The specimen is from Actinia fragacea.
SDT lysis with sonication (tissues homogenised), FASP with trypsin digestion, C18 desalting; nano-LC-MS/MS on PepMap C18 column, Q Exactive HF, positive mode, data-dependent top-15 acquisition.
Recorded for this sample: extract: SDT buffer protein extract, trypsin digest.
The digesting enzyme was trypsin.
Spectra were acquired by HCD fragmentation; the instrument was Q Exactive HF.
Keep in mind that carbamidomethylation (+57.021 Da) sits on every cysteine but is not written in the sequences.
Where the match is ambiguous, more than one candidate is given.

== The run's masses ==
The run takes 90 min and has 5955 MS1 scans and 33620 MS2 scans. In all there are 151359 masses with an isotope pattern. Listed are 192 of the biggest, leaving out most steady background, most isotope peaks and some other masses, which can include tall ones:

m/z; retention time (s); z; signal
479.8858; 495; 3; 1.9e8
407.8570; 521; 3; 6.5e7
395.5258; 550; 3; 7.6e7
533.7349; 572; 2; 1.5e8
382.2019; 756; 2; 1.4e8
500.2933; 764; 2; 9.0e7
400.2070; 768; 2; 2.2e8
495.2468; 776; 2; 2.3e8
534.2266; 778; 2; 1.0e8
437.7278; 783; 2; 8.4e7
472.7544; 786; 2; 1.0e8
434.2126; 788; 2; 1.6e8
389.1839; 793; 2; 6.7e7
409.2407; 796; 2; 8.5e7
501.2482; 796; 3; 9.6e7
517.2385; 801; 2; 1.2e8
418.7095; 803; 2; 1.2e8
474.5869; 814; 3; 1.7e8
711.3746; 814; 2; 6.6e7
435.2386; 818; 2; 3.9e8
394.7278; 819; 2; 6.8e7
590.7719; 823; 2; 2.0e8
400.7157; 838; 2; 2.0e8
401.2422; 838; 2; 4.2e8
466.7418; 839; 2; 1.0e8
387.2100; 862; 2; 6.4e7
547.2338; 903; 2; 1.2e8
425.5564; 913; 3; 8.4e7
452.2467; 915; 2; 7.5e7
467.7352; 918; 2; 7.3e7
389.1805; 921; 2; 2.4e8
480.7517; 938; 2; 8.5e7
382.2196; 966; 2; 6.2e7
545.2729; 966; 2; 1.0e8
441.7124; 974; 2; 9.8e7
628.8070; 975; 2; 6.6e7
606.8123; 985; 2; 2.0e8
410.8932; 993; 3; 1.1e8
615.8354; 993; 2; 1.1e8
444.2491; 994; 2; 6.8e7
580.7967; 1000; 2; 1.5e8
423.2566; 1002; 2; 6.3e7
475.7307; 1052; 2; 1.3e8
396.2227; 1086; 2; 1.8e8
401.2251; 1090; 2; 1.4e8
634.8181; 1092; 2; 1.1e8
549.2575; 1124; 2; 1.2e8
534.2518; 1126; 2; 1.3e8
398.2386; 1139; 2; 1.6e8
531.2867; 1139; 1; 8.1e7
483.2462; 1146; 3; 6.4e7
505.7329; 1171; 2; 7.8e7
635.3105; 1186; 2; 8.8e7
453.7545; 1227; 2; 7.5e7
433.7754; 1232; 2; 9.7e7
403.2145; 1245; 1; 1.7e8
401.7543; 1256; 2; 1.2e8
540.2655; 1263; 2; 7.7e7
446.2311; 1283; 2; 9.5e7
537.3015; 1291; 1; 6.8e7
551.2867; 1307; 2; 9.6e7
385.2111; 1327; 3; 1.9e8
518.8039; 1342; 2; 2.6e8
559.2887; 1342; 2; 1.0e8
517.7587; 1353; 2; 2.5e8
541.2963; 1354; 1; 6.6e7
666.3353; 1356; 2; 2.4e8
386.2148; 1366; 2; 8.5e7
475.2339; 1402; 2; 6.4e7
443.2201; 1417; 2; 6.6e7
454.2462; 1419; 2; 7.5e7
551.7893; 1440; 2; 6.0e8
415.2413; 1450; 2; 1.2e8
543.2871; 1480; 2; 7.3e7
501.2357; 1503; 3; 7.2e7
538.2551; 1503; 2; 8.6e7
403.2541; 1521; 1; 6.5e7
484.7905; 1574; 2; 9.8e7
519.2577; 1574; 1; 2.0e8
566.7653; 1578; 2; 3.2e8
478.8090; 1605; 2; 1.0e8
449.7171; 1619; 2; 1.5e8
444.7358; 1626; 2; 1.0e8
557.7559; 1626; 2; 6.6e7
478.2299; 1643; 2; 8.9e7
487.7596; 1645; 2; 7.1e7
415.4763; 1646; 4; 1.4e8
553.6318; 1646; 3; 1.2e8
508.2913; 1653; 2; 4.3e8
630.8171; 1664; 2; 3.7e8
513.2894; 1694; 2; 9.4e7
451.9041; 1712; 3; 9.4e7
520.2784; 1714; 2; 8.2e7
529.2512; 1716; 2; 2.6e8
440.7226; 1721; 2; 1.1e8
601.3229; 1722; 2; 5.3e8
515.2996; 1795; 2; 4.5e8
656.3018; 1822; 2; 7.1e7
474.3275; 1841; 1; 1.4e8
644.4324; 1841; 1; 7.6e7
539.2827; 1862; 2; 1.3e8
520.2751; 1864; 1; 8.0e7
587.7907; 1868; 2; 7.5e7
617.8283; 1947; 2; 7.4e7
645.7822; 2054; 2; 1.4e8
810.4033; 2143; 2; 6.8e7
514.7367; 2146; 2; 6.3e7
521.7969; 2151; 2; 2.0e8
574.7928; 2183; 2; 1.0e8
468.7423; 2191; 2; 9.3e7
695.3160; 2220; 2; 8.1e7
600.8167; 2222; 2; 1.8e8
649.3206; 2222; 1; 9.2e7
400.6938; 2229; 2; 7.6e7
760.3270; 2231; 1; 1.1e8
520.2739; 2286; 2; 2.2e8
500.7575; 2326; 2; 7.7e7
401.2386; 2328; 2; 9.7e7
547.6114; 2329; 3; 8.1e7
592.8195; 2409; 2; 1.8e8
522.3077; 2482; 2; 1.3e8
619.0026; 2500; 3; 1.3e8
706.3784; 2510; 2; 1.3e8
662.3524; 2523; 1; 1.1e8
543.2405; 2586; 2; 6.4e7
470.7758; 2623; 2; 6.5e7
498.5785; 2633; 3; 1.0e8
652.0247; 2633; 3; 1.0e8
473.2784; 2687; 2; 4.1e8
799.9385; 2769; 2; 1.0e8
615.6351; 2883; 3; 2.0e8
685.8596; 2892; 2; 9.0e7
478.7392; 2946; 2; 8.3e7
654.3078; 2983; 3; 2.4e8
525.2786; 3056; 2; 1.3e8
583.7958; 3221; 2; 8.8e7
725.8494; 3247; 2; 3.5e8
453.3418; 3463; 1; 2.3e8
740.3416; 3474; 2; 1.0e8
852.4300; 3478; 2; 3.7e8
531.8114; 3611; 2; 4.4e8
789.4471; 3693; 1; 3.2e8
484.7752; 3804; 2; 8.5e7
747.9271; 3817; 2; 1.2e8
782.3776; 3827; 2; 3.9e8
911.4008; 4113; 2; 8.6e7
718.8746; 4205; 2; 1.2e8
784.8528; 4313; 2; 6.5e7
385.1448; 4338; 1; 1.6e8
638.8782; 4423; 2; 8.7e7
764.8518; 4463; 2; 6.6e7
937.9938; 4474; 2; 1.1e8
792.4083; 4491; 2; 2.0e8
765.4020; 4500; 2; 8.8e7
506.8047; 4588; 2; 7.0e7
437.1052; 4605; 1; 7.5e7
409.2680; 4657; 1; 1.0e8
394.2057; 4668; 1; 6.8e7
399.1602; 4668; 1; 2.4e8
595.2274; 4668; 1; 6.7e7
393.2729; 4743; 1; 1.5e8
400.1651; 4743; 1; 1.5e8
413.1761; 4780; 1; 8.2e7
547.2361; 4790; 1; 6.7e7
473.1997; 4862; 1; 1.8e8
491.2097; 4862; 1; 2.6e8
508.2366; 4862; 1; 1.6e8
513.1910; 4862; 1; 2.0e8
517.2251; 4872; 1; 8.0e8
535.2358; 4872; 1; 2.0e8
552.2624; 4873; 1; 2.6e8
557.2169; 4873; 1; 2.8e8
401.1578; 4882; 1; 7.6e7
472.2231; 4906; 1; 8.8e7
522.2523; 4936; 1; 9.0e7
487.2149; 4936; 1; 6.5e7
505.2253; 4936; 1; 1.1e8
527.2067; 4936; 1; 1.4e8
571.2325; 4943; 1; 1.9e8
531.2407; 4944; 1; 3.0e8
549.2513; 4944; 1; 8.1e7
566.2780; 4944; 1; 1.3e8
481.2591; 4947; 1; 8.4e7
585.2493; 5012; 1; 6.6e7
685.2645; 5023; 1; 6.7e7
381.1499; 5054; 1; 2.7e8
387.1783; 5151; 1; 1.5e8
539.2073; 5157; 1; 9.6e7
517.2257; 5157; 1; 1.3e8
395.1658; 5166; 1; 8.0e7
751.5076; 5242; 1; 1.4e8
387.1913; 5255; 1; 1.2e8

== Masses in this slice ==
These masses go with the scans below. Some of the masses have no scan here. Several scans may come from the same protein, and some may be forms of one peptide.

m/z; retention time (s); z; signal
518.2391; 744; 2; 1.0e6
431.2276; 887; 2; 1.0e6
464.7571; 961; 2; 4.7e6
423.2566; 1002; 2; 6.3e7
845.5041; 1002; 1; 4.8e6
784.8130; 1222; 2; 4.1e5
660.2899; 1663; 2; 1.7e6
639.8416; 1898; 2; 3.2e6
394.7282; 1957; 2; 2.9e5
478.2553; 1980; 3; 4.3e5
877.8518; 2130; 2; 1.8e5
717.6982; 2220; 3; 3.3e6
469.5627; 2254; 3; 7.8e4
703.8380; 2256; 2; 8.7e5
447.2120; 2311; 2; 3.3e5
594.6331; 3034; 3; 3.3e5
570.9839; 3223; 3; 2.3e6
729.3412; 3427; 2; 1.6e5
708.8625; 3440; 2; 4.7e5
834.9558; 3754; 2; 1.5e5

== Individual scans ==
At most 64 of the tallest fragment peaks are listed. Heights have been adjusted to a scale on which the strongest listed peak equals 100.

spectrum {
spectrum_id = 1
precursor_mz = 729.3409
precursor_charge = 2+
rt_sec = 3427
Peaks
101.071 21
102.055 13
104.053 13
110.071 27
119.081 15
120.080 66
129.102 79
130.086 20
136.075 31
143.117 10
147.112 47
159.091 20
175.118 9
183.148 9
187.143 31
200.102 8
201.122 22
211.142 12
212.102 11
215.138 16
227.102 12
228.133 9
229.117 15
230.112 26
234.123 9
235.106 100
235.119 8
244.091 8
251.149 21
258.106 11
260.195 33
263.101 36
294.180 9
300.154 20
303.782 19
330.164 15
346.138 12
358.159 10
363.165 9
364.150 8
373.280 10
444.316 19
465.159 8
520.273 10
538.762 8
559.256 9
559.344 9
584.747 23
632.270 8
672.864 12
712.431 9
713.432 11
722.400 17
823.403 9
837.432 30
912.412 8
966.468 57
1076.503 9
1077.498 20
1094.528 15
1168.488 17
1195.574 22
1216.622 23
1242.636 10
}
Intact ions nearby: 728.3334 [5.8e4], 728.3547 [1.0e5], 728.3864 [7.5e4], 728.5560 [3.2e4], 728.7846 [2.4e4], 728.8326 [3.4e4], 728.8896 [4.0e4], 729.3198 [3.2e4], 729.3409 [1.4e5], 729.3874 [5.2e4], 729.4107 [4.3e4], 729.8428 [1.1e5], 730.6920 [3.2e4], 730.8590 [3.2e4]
Sequence: DFTQEDYDALIK - 0.99
Protein: phosphoethanolamine N-methyltransferase (LOC116287999, A0A6P8HD33, Actinia tenebrosa)
Peak annotations:
- 101.07: imm. Q
- 102.06: imm. E
- 120.08: imm. F
- 129.10: y_1-H2O
- 130.09: y_1-NH3
- 136.08: imm. Y
- 147.11: y_1
- 212.10: int. TQ-H2O
- 230.11: int. TQ
- 235.11: a_2
- 258.11: int. QE
- 260.20: y_2
- 263.10: b_2
- 300.15: int. DAL
- 346.14: b_3-H2O
- 364.15: b_3
- 373.28: y_3
- 444.32: y_4
- 465.16: int. DYDA
- 538.76: y_9-H2O 2+
- 559.34: y_5
- 722.40: y_6
- 837.43: y_7
- 966.47: y_8
- 1077.50: y_9-NH3
- 1094.53: y_9
- 1195.57: y_10

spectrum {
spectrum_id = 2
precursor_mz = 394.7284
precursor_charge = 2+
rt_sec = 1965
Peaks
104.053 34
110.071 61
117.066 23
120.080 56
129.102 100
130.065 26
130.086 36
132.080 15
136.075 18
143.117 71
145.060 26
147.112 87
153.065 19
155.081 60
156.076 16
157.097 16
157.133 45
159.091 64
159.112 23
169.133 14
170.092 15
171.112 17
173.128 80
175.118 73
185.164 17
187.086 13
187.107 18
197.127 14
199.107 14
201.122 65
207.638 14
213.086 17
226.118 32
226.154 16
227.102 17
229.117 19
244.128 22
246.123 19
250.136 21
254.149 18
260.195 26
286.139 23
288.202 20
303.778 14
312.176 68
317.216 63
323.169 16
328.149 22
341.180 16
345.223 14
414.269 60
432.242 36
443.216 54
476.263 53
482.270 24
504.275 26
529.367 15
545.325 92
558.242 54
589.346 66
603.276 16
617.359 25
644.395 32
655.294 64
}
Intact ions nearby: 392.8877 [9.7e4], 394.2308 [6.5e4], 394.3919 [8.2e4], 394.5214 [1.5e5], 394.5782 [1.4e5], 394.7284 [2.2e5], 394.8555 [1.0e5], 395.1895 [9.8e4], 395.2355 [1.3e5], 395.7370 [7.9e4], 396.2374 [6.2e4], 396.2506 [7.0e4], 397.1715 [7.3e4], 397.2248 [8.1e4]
Sequence: GSVLDGLK - 0.99
Protein: EH domain-containing protein 3-like (LOC116288121, A0A6P8H2U9, Actinia tenebrosa)
Peak annotations:
- 117.07: a_2
- 129.10: y_1-H2O
- 130.09: y_1-NH3
- 145.06: b_2
- 147.11: y_1
- 226.12: b_3-H2O
- 244.13: b_3
- 260.20: y_2
- 286.14: int. LDG
- 317.22: y_3
- 432.24: y_4
- 545.33: y_5
- 644.40: y_6

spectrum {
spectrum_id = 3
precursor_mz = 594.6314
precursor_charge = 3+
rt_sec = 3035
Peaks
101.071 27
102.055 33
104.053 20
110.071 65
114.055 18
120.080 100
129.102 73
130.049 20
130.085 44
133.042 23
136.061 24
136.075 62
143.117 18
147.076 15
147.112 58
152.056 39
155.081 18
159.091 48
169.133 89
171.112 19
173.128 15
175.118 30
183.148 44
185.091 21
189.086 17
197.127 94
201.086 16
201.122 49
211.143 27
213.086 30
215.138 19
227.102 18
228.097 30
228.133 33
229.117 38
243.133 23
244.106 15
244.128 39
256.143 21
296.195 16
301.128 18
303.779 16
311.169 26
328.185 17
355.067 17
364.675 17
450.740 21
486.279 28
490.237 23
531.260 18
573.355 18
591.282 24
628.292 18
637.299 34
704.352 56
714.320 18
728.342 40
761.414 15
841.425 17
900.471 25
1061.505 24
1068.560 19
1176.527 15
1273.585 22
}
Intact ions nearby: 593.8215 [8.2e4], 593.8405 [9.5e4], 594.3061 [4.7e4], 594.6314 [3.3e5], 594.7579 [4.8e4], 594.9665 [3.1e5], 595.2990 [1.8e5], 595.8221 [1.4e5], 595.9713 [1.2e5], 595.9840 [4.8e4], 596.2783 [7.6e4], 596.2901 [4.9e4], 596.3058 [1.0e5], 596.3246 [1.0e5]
Sequence: VPVVNPDGYIHTWER - 0.90
Protein: Carboxypeptidase B-like (LOC116293345, A0A6P8HJR5, Actinia tenebrosa)
Peak annotations:
- 102.06: imm. E
- 110.07: imm. H
- 136.08: imm. Y
- 159.09: imm. W
- 169.13: a_2
- 175.12: y_1
- 197.13: b_2
- 296.20: b_3
- 311.17: int. VNP
- 364.68: y_5 2+
- 490.24: y_3
- 531.26: y_8 2+
- 591.28: y_4
- 628.29: y_10-H2O 2+
- 637.30: y_10 2+
- 704.35: b_7-NH3
- 728.34: y_5
- 841.43: y_6
- 1061.51: y_8
- 1176.53: y_9
- 1273.59: y_10

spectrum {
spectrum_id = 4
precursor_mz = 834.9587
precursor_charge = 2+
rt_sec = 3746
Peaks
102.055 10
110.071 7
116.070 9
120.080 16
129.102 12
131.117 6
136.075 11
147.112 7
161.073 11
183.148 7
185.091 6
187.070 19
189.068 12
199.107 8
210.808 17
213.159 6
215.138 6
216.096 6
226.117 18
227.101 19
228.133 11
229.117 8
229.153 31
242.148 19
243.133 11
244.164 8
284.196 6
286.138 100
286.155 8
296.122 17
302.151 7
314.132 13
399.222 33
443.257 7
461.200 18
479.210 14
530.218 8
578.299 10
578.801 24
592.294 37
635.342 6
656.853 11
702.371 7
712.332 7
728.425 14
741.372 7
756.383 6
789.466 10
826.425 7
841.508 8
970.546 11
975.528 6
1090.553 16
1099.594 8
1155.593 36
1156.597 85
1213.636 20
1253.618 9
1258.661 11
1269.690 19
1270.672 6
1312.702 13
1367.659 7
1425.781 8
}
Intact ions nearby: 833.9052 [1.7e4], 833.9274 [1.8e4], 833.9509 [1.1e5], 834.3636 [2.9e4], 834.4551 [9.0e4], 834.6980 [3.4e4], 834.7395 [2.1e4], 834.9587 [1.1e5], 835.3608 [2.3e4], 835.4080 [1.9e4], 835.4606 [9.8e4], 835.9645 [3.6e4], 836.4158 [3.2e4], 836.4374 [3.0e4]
Sequence: KGTITNILEENVLQP - 0.90
Protein: T-complex protein 1 subunit delta (LOC116287567, A0A6P8HBP9, Actinia tenebrosa)
Peak annotations:
- 102.06: imm. E
- 116.07: y_1
- 226.12: y_2-H2O
- 227.10: y_2-NH3
- 656.85: b_12 2+
- 728.43: b_7
- 841.51: b_8
- 970.55: b_9
- 1099.59: b_10
- 1213.64: b_11
- 1312.70: b_12
- 1425.78: b_13

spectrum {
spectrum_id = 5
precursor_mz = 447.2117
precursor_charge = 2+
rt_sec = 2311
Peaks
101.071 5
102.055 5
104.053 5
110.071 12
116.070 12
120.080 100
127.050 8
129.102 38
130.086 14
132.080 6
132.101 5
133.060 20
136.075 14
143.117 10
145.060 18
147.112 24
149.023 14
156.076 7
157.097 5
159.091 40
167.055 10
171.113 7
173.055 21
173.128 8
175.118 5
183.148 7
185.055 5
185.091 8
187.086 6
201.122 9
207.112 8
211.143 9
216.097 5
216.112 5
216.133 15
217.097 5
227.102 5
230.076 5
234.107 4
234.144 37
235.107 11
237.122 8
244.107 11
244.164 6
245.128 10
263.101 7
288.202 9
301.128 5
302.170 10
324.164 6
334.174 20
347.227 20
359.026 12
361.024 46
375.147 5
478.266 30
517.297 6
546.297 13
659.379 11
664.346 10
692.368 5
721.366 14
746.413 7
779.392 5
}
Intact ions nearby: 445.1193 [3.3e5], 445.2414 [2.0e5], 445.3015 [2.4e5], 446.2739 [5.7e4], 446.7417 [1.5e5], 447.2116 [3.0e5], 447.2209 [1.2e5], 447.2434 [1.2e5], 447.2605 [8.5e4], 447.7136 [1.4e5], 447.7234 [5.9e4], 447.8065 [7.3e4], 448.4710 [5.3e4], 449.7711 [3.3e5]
Sequence: DGGWMLSK - 0.99
Protein: Dehydrogenase/reductase SDR family member 6 (LOC116290964, A0A6P8HG57, Actinia tenebrosa)
Peak annotations:
- 104.05: imm. M
- 129.10: y_1-H2O
- 130.09: y_1-NH3
- 145.06: a_2
- 147.11: y_1
- 159.09: imm. W
- 173.06: b_2
- 216.13: y_2-H2O
- 230.08: b_3
- 234.14: y_2
- 301.13: int. GGW
- 324.16: y_5-NH3 2+
- 347.23: y_3
- 375.15: int. GWM
- 478.27: y_4
- 664.35: y_5
- 721.37: y_6

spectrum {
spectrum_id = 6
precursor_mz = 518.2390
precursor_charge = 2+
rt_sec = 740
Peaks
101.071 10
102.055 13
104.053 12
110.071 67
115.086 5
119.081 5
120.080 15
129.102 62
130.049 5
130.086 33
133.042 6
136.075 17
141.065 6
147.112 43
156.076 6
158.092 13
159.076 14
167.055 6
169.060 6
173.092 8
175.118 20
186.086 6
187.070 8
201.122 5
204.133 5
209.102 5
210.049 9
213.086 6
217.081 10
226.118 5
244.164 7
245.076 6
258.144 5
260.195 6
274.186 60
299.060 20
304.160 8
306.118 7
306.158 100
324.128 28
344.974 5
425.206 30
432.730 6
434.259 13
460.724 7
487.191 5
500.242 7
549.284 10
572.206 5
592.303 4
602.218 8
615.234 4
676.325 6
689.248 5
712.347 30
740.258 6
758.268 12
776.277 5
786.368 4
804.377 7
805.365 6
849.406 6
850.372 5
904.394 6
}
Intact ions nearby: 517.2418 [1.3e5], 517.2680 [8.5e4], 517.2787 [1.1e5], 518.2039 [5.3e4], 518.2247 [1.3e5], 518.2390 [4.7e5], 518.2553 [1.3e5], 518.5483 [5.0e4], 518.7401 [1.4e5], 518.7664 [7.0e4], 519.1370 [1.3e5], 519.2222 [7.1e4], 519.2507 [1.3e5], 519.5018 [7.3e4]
Sequence: DAHYDSSLK - 0.99
Protein: Carbonic anhydrase (LOC116299355, A0A6P8I9F7, Actinia tenebrosa)
Peak annotations:
- 110.07: imm. H
- 129.10: y_1-H2O
- 130.09: y_1-NH3
- 136.08: imm. Y
- 147.11: y_1
- 159.08: a_2
- 169.06: b_2-H2O
- 187.07: b_2
- 201.12: int. SL
- 209.10: int. AH
- 260.20: y_2
- 306.12: b_3-H2O
- 324.13: b_3
- 425.21: y_7 2+
- 434.26: y_4
- 460.72: y_8 2+
- 487.19: b_4
- 549.28: y_5
- 602.22: b_5
- 689.25: b_6
- 712.35: y_6
- 758.27: b_7-H2O
- 776.28: b_7
- 849.41: y_7

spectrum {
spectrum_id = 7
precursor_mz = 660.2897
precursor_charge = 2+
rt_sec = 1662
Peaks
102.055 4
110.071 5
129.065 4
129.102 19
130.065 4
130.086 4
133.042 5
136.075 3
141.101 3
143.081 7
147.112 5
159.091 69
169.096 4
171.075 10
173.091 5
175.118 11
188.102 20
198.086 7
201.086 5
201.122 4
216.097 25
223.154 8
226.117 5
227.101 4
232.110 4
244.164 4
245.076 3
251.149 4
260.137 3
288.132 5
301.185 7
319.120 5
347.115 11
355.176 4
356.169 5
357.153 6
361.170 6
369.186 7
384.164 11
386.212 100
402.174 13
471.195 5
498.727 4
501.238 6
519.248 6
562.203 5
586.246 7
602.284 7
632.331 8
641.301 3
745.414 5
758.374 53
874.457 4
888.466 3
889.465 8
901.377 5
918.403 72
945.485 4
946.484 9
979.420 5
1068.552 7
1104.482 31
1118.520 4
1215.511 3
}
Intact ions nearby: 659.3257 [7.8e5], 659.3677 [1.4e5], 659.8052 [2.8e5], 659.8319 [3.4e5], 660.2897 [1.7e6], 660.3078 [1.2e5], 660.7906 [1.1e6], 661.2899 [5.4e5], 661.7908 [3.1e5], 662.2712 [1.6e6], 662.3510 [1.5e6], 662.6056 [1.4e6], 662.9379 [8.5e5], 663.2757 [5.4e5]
Sequence: NTWCVGTDPNR - 0.99
Protein: Carboxypeptidase B-like (LOC116293345, A0A6P8HJR5, Actinia tenebrosa)
Peak annotations:
- 133.04: imm. C(cam)
- 159.09: imm. W
- 175.12: y_1
- 188.10: a_2
- 198.09: b_2-H2O
- 216.10: b_2
- 260.14: int. TW-CO
- 288.13: int. TW
- 319.12: int. WC-CO
- 347.12: int. WC
- 369.19: y_3-NH3
- 384.16: b_3-H2O
- 386.21: y_3
- 402.17: b_3
- 501.24: y_4
- 562.20: b_4
- 602.28: y_5
- 641.30: y_6-H2O
- 758.37: y_7
- 901.38: y_8-NH3
- 918.40: y_8
- 1104.48: y_9

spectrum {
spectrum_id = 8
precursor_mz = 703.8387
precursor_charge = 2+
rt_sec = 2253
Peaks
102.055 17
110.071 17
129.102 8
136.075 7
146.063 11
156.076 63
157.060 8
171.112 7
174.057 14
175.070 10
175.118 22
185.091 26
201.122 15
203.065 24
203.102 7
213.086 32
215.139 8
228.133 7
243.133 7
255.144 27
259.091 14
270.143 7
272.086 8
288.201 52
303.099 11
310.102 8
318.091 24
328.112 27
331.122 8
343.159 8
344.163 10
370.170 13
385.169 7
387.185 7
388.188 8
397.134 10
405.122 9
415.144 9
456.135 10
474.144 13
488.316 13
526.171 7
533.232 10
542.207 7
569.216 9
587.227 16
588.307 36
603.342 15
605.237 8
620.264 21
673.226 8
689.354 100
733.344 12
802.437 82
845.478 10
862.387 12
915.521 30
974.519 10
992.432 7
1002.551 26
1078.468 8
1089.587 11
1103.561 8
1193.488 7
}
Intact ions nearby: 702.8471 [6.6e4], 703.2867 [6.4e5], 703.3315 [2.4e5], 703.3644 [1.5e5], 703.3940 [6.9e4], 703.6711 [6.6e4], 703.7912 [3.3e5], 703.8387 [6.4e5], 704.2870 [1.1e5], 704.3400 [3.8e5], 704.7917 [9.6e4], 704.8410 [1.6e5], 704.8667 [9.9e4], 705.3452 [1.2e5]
Sequence: SDDSSLITGQDIR - 0.99
Protein: Dehydrogenase/reductase SDR family member 6 (LOC116290964, A0A6P8HG57, Actinia tenebrosa)
Peak annotations:
- 175.07: a_2
- 175.12: y_1
- 201.12: int. SL
- 203.07: b_2
- 215.14: int. IT
- 288.20: y_2
- 318.09: b_3
- 405.12: b_4
- 474.14: b_5-H2O
- 587.23: b_6-H2O
- 588.31: y_5
- 605.24: b_6
- 689.35: y_6
- 802.44: y_7
- 915.52: y_8
- 1002.55: y_9
- 1089.59: y_10

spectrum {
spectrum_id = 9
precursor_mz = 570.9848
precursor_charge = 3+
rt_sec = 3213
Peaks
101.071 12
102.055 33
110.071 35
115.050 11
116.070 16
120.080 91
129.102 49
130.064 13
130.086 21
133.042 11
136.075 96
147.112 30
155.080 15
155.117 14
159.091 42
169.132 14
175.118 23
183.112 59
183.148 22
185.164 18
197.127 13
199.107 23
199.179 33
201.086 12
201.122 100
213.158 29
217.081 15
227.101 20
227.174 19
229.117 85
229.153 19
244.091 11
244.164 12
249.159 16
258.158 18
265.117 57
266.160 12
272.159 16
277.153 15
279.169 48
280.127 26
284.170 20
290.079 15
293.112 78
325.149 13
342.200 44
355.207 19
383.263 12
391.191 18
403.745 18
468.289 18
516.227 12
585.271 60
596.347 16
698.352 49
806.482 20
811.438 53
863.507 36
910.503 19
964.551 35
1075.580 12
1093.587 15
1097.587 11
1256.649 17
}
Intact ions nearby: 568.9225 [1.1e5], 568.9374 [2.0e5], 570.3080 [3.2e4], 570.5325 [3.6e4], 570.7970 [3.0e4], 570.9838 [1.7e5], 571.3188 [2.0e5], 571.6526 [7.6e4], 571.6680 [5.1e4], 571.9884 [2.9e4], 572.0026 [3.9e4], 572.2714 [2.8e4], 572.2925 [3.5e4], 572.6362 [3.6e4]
Sequence: IDLIYETGPIQIAHK - 0.99
Protein: Uridylate-specific endoribonuclease (LOC116293595, A0A6P8HW80, Actinia tenebrosa)
Peak annotations:
- 101.07: imm. Q
- 102.06: imm. E
- 110.07: imm. H
- 129.10: y_1-H2O
- 130.09: y_1-NH3
- 136.08: imm. Y
- 147.11: y_1
- 201.12: a_2
- 229.12: b_2
- 266.16: y_2-H2O
- 284.17: y_2
- 342.20: b_3
- 355.21: y_3
- 403.75: y_7 2+
- 468.29: y_4
- 596.35: y_5
- 806.48: y_7
- 863.51: y_8
- 964.55: y_9
- 1075.58: y_10-H2O
- 1093.59: y_10
- 1097.59: b_10-H2O
- 1256.65: y_11

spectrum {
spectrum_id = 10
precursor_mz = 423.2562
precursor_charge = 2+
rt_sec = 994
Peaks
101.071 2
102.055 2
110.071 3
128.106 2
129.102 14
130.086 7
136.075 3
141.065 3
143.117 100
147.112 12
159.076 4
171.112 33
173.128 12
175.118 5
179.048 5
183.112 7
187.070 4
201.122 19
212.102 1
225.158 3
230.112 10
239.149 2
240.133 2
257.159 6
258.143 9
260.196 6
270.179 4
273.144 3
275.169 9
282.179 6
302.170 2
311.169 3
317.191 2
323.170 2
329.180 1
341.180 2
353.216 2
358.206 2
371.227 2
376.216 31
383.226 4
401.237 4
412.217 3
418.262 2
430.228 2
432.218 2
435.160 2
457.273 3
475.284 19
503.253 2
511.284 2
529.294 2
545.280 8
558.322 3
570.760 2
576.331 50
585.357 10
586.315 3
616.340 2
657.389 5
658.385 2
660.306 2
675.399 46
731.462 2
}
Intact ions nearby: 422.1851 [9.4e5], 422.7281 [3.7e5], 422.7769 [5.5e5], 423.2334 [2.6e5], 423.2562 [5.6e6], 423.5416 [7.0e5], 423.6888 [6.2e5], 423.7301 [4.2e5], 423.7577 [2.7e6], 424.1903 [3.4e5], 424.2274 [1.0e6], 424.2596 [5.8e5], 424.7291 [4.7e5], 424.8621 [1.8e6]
Sequence: GIVTVTQK - 0.98
Protein: Uncharacterized protein LOC116306046 (LOC116306046, A0A6P8IXN9, Actinia tenebrosa)
Peak annotations:
- 101.07: imm. Q
- 129.10: y_1-H2O
- 130.09: y_1-NH3
- 143.12: a_2
- 147.11: y_1
- 171.11: b_2
- 173.13: int. VT-CO
- 183.11: int. VT-H2O
- 201.12: int. VT
- 212.10: int. TQ-H2O
- 230.11: int. TQ
- 257.16: y_2-H2O
- 258.14: y_2-NH3
- 270.18: b_3
- 275.17: y_2
- 302.17: int. TVT
- 311.17: int. VTQ-H2O
- 329.18: int. VTQ
- 353.22: b_4-H2O
- 358.21: y_3-H2O
- 371.23: b_4
- 376.22: y_3
- 401.24: int. VTVT
- 430.23: int. TVTQ
- 457.27: y_4-H2O
- 475.28: y_4
- 558.32: y_5-H2O
- 576.33: y_5
- 657.39: y_6-H2O
- 675.40: y_6

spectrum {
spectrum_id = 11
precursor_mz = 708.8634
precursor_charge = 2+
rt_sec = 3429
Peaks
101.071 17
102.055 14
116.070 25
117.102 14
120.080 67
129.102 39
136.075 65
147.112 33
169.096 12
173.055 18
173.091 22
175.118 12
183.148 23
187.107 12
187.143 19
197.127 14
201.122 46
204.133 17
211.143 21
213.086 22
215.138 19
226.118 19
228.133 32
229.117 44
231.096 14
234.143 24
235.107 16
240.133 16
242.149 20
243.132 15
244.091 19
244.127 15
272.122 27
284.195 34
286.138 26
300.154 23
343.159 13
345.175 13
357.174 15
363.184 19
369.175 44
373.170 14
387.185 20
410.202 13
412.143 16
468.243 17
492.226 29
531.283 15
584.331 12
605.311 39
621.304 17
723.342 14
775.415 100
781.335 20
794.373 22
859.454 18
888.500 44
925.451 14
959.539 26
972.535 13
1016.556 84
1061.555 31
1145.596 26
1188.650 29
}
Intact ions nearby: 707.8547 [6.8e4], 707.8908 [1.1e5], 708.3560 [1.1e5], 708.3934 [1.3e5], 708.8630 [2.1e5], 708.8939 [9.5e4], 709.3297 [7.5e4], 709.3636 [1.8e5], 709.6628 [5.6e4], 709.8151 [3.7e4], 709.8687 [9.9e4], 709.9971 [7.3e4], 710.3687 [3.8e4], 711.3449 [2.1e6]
Sequence: GDVEGALGILEESK - 0.99
Protein: Leucine-rich PPR motif-containing protein, mitochondrial-like (LOC116300072, A0A6P8IET1, Actinia tenebrosa)
Peak annotations:
- 102.06: imm. E
- 129.10: y_1-H2O
- 147.11: y_1
- 173.06: b_2
- 234.14: y_2
- 242.15: int. GAL
- 244.13: a_3
- 272.12: b_3
- 284.20: int. LGI
- 286.14: int. VEG
- 345.18: y_3-H2O
- 357.17: int. VEGA
- 363.18: y_3
- 492.23: y_4
- 605.31: y_5
- 775.42: y_7
- 888.50: y_8
- 959.54: y_9
- 1016.56: y_10
- 1145.60: y_11

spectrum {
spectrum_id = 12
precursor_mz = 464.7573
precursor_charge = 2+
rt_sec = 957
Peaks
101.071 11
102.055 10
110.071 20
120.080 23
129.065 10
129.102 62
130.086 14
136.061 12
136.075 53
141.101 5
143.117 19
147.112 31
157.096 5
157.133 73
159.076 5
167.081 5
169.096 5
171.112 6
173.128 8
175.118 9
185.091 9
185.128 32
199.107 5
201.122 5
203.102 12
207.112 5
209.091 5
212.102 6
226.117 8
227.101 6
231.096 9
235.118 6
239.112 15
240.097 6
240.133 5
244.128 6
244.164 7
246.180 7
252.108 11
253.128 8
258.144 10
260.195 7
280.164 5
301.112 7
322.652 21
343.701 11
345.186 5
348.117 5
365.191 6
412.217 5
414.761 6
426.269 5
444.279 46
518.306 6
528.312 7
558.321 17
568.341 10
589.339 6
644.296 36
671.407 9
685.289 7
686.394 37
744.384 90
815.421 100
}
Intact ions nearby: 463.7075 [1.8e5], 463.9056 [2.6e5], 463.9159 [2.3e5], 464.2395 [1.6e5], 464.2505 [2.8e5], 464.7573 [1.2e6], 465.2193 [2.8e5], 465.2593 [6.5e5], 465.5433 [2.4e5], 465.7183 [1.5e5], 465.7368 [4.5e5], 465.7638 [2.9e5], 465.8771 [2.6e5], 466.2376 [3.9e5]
Sequence: IAGENPSLK - 0.99
Protein: Carbonic anhydrase (LOC116299355, A0A6P8I9F7, Actinia tenebrosa)
Peak annotations:
- 101.07: int. AG-CO
- 102.06: imm. E
- 129.07: int. AG
- 129.10: y_1-H2O
- 130.09: y_1-NH3
- 147.11: y_1
- 157.10: int. PS-CO
- 157.13: a_2
- 167.08: int. PS-H2O
- 173.13: int. SL-CO
- 185.09: int. PS
- 185.13: b_2
- 201.12: int. SL
- 212.10: int. NP
- 260.20: y_2
- 301.11: int. GEN
- 412.22: int. NPSL
- 426.27: y_4-H2O
- 444.28: y_4
- 558.32: y_5
- 744.38: y_7
- 815.42: y_8

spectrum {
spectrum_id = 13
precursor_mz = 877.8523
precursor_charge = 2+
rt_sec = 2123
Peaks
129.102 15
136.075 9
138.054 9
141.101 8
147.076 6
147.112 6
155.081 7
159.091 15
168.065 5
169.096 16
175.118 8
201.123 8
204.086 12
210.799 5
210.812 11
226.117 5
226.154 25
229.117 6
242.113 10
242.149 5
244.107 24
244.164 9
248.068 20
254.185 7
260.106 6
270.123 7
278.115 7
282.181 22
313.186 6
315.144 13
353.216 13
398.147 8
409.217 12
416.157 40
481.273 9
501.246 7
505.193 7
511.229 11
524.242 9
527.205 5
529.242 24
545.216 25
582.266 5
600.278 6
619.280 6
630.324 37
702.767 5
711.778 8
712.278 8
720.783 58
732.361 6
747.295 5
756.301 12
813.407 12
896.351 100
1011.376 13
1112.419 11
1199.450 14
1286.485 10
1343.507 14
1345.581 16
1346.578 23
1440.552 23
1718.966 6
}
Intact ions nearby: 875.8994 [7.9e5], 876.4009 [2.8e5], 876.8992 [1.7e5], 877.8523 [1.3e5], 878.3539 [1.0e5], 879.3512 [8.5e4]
Sequence: WGAPGSSTDPCDDAYR - 0.99
Protein: Carboxypeptidase B-like (LOC116293345, A0A6P8HJR5, Actinia tenebrosa)
Peak annotations:
- 136.08: imm. Y
- 141.10: int. AP-CO
- 155.08: int. PG
- 159.09: imm. W
- 169.10: int. AP
- 175.12: y_1
- 226.12: int. GAP
- 242.11: int. PGS
- 244.11: b_2
- 315.14: b_3
- 409.22: y_3
- 524.24: y_4
- 545.22: int. PGSSTD
- 711.78: y_13-H2O 2+
- 712.28: y_13-H2O 2+ iso1
- 720.78: y_13 2+
- 747.30: y_14-H2O 2+
- 756.30: y_14 2+
- 896.35: y_7
- 1011.38: y_8
- 1112.42: y_9
- 1199.45: y_10
- 1286.49: y_11
- 1343.51: y_12
- 1440.55: y_13

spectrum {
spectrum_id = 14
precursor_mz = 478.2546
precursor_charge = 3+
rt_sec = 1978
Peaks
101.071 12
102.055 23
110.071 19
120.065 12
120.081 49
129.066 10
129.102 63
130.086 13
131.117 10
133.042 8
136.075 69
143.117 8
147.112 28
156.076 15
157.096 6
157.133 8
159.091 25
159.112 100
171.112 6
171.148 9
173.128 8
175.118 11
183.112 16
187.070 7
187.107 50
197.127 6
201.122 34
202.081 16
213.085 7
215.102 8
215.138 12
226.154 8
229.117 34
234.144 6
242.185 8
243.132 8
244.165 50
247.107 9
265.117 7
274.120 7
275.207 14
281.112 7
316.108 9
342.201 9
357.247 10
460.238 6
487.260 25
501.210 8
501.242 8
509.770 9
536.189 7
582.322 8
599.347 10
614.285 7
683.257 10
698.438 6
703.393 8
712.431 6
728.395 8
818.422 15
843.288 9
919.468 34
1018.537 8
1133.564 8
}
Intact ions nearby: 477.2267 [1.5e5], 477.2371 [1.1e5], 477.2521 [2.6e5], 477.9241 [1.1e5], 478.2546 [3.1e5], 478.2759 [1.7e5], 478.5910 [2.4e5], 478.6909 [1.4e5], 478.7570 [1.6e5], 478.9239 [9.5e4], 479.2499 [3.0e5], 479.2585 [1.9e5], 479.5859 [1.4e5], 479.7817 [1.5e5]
Sequence: SVLDVTDDEAIKK - 0.99
Protein: Dehydrogenase/reductase SDR family member 6 (LOC116290964, A0A6P8HG57, Actinia tenebrosa)
Peak annotations:
- 102.06: imm. E
- 129.10: y_1-H2O
- 130.09: y_1-NH3
- 147.11: y_1
- 159.11: a_2
- 187.11: b_2
- 275.21: y_2
- 460.24: y_8 2+
- 509.77: y_9 2+
- 703.39: y_6
- 818.42: y_7
- 919.47: y_8
- 1018.54: y_9
- 1133.56: y_10

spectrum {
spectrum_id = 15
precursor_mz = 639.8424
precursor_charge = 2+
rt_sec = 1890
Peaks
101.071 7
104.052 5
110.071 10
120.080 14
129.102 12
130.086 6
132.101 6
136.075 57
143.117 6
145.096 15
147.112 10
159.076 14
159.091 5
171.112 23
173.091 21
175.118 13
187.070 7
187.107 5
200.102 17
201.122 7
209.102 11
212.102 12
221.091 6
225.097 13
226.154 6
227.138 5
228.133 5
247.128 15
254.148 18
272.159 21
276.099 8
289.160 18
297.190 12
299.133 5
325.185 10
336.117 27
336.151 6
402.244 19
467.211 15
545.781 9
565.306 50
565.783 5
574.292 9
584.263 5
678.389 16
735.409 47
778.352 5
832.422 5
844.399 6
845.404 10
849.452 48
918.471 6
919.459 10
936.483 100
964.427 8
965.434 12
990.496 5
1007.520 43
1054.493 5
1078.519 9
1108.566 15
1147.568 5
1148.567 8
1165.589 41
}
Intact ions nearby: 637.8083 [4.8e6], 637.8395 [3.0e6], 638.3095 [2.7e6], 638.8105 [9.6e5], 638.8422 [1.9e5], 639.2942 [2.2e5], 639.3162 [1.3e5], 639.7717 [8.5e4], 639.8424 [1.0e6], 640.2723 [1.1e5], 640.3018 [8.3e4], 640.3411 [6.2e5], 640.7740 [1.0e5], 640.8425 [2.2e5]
Sequence: IGTASNGLYINR - 0.99
Protein: Uncharacterized protein LOC116306046 (LOC116306046, A0A6P8IXN9, Actinia tenebrosa)
Peak annotations:
- 136.08: imm. Y
- 143.12: a_2
- 145.10: int. TA-CO
- 159.08: int. GT
- 171.11: b_2
- 173.09: int. TA
- 175.12: y_1
- 228.13: int. IN
- 254.15: b_3-H2O
- 272.16: b_3
- 289.16: y_2
- 325.19: b_4-H2O
- 402.24: y_3
- 545.78: y_10-H2O 2+
- 565.31: y_4
- 574.29: y_11-H2O 2+
- 584.26: b_7-NH3
- 678.39: y_5
- 735.41: y_6
- 832.42: y_7-NH3
- 849.45: y_7
- 918.47: y_8-H2O
- 919.46: y_8-NH3
- 936.48: y_8
- 990.50: y_9-NH3
- 1007.52: y_9
- 1108.57: y_10
- 1147.57: y_11-H2O
- 1148.57: y_11-NH3
- 1165.59: y_11

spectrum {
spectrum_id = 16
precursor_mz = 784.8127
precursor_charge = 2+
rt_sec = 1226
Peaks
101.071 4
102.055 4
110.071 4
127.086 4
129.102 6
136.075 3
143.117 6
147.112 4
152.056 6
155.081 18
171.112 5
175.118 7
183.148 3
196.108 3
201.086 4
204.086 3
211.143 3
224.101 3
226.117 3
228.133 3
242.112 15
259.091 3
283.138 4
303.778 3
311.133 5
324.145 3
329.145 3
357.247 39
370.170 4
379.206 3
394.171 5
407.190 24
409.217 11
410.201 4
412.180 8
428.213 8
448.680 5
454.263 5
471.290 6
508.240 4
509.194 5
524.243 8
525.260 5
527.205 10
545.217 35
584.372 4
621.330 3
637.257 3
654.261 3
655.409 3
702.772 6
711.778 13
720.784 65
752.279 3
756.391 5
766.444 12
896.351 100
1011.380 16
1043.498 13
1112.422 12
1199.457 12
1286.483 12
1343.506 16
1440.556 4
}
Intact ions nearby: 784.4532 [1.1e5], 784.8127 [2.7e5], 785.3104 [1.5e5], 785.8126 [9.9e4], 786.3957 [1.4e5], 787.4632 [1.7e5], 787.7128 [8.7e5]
Relative to scan 13, the neutral mass is about 186.08 Da lighter. The peaks in common include scan 13's y_7, y_8, y_9, y_10, y_11, y_12, y_13 and y_13 2+.
Sequence: GAPGSSTDPCDDAYR - 0.99
Protein: Carboxypeptidase B-like (LOC116293345, A0A6P8HJR5, Actinia tenebrosa)
Peak annotations:
- 101.07: a_2
- 127.09: int. PG-CO
- 136.08: imm. Y
- 155.08: int. PG
- 175.12: y_1
- 224.10: int. PGS-H2O
- 226.12: b_3
- 242.11: int. PGS
- 283.14: b_4
- 329.15: int. PGSS
- 370.17: b_5
- 409.22: y_3
- 448.68: y_7 2+
- 524.24: y_4
- 545.22: int. PGSSTD
- 711.78: y_13-H2O 2+
- 720.78: y_13 2+
- 896.35: y_7
- 1011.38: y_8
- 1112.42: y_9
- 1199.46: y_10
- 1286.48: y_11
- 1343.51: y_12
- 1440.56: y_13

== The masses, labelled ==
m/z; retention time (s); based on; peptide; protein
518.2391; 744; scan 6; DAHYDSSLK; Carbonic anhydrase (A0A6P8I9F7)
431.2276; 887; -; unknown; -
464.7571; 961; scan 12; IAGENPSLK; Carbonic anhydrase (A0A6P8I9F7)
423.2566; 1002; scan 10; GIVTVTQK; Uncharacterized protein LOC116306046 (A0A6P8IXN9)
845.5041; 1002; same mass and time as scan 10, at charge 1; GIVTVTQK; Uncharacterized protein LOC116306046 (A0A6P8IXN9)
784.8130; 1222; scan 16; GAPGSSTDPCDDAYR; Carboxypeptidase B-like (A0A6P8HJR5)
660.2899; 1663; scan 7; NTWCVGTDPNR; Carboxypeptidase B-like (A0A6P8HJR5)
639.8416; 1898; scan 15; IGTASNGLYINR; Uncharacterized protein LOC116306046 (A0A6P8IXN9)
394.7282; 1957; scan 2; GSVLDGLK; EH domain-containing protein 3-like (A0A6P8H2U9)
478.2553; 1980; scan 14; SVLDVTDDEAIKK; Dehydrogenase/reductase SDR family member 6 (A0A6P8HG57)
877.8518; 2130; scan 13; WGAPGSSTDPCDDAYR; Carboxypeptidase B-like (A0A6P8HJR5)
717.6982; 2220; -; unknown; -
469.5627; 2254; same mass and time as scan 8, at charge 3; SDDSSLITGQDIR; Dehydrogenase/reductase SDR family member 6 (A0A6P8HG57)
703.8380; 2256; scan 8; SDDSSLITGQDIR; Dehydrogenase/reductase SDR family member 6 (A0A6P8HG57)
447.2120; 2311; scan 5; DGGWMLSK; Dehydrogenase/reductase SDR family member 6 (A0A6P8HG57)
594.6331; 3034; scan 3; VPVVNPDGYIHTWER; Carboxypeptidase B-like (A0A6P8HJR5)
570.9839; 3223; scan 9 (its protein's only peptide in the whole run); IDLIYETGPIQIAHK; Uridylate-specific endoribonuclease (A0A6P8HW80) (rests on one peptide)
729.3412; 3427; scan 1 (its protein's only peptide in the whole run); DFTQEDYDALIK; phosphoethanolamine N-methyltransferase (A0A6P8HD33) (rests on one peptide)
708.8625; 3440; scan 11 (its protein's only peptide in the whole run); GDVEGALGILEESK; Leucine-rich PPR motif-containing protein, mitochondrial-like (A0A6P8IET1) (rests on one peptide)
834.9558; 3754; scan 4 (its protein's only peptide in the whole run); KGTITNILEENVLQP; T-complex protein 1 subunit delta (A0A6P8HBP9) (rests on one peptide)

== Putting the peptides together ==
- Scans 3, 7, 13 and 16: 4 peptides of Carboxypeptidase B-like (LOC116293345, A0A6P8HJR5, Actinia tenebrosa). These scans cover residues 213-227, 240-250 and 256-271 of its 414 residues.
- Scans 5, 8 and 14: 3 peptides of Dehydrogenase/reductase SDR family member 6 (LOC116290964, A0A6P8HG57, Actinia tenebrosa). These scans cover residues 62-74, 233-245 and 247-254 of its 254 residues.
- Scans 6 and 12: 2 peptides of Carbonic anhydrase (LOC116299355, A0A6P8I9F7, Actinia tenebrosa). These scans cover residues 72-80 and 186-194 of its 295 residues.
- Scans 10 and 15: 2 peptides of Uncharacterized protein LOC116306046 (LOC116306046, A0A6P8IXN9, Actinia tenebrosa). These scans cover residues 116-127 and 137-144 of its 212 residues.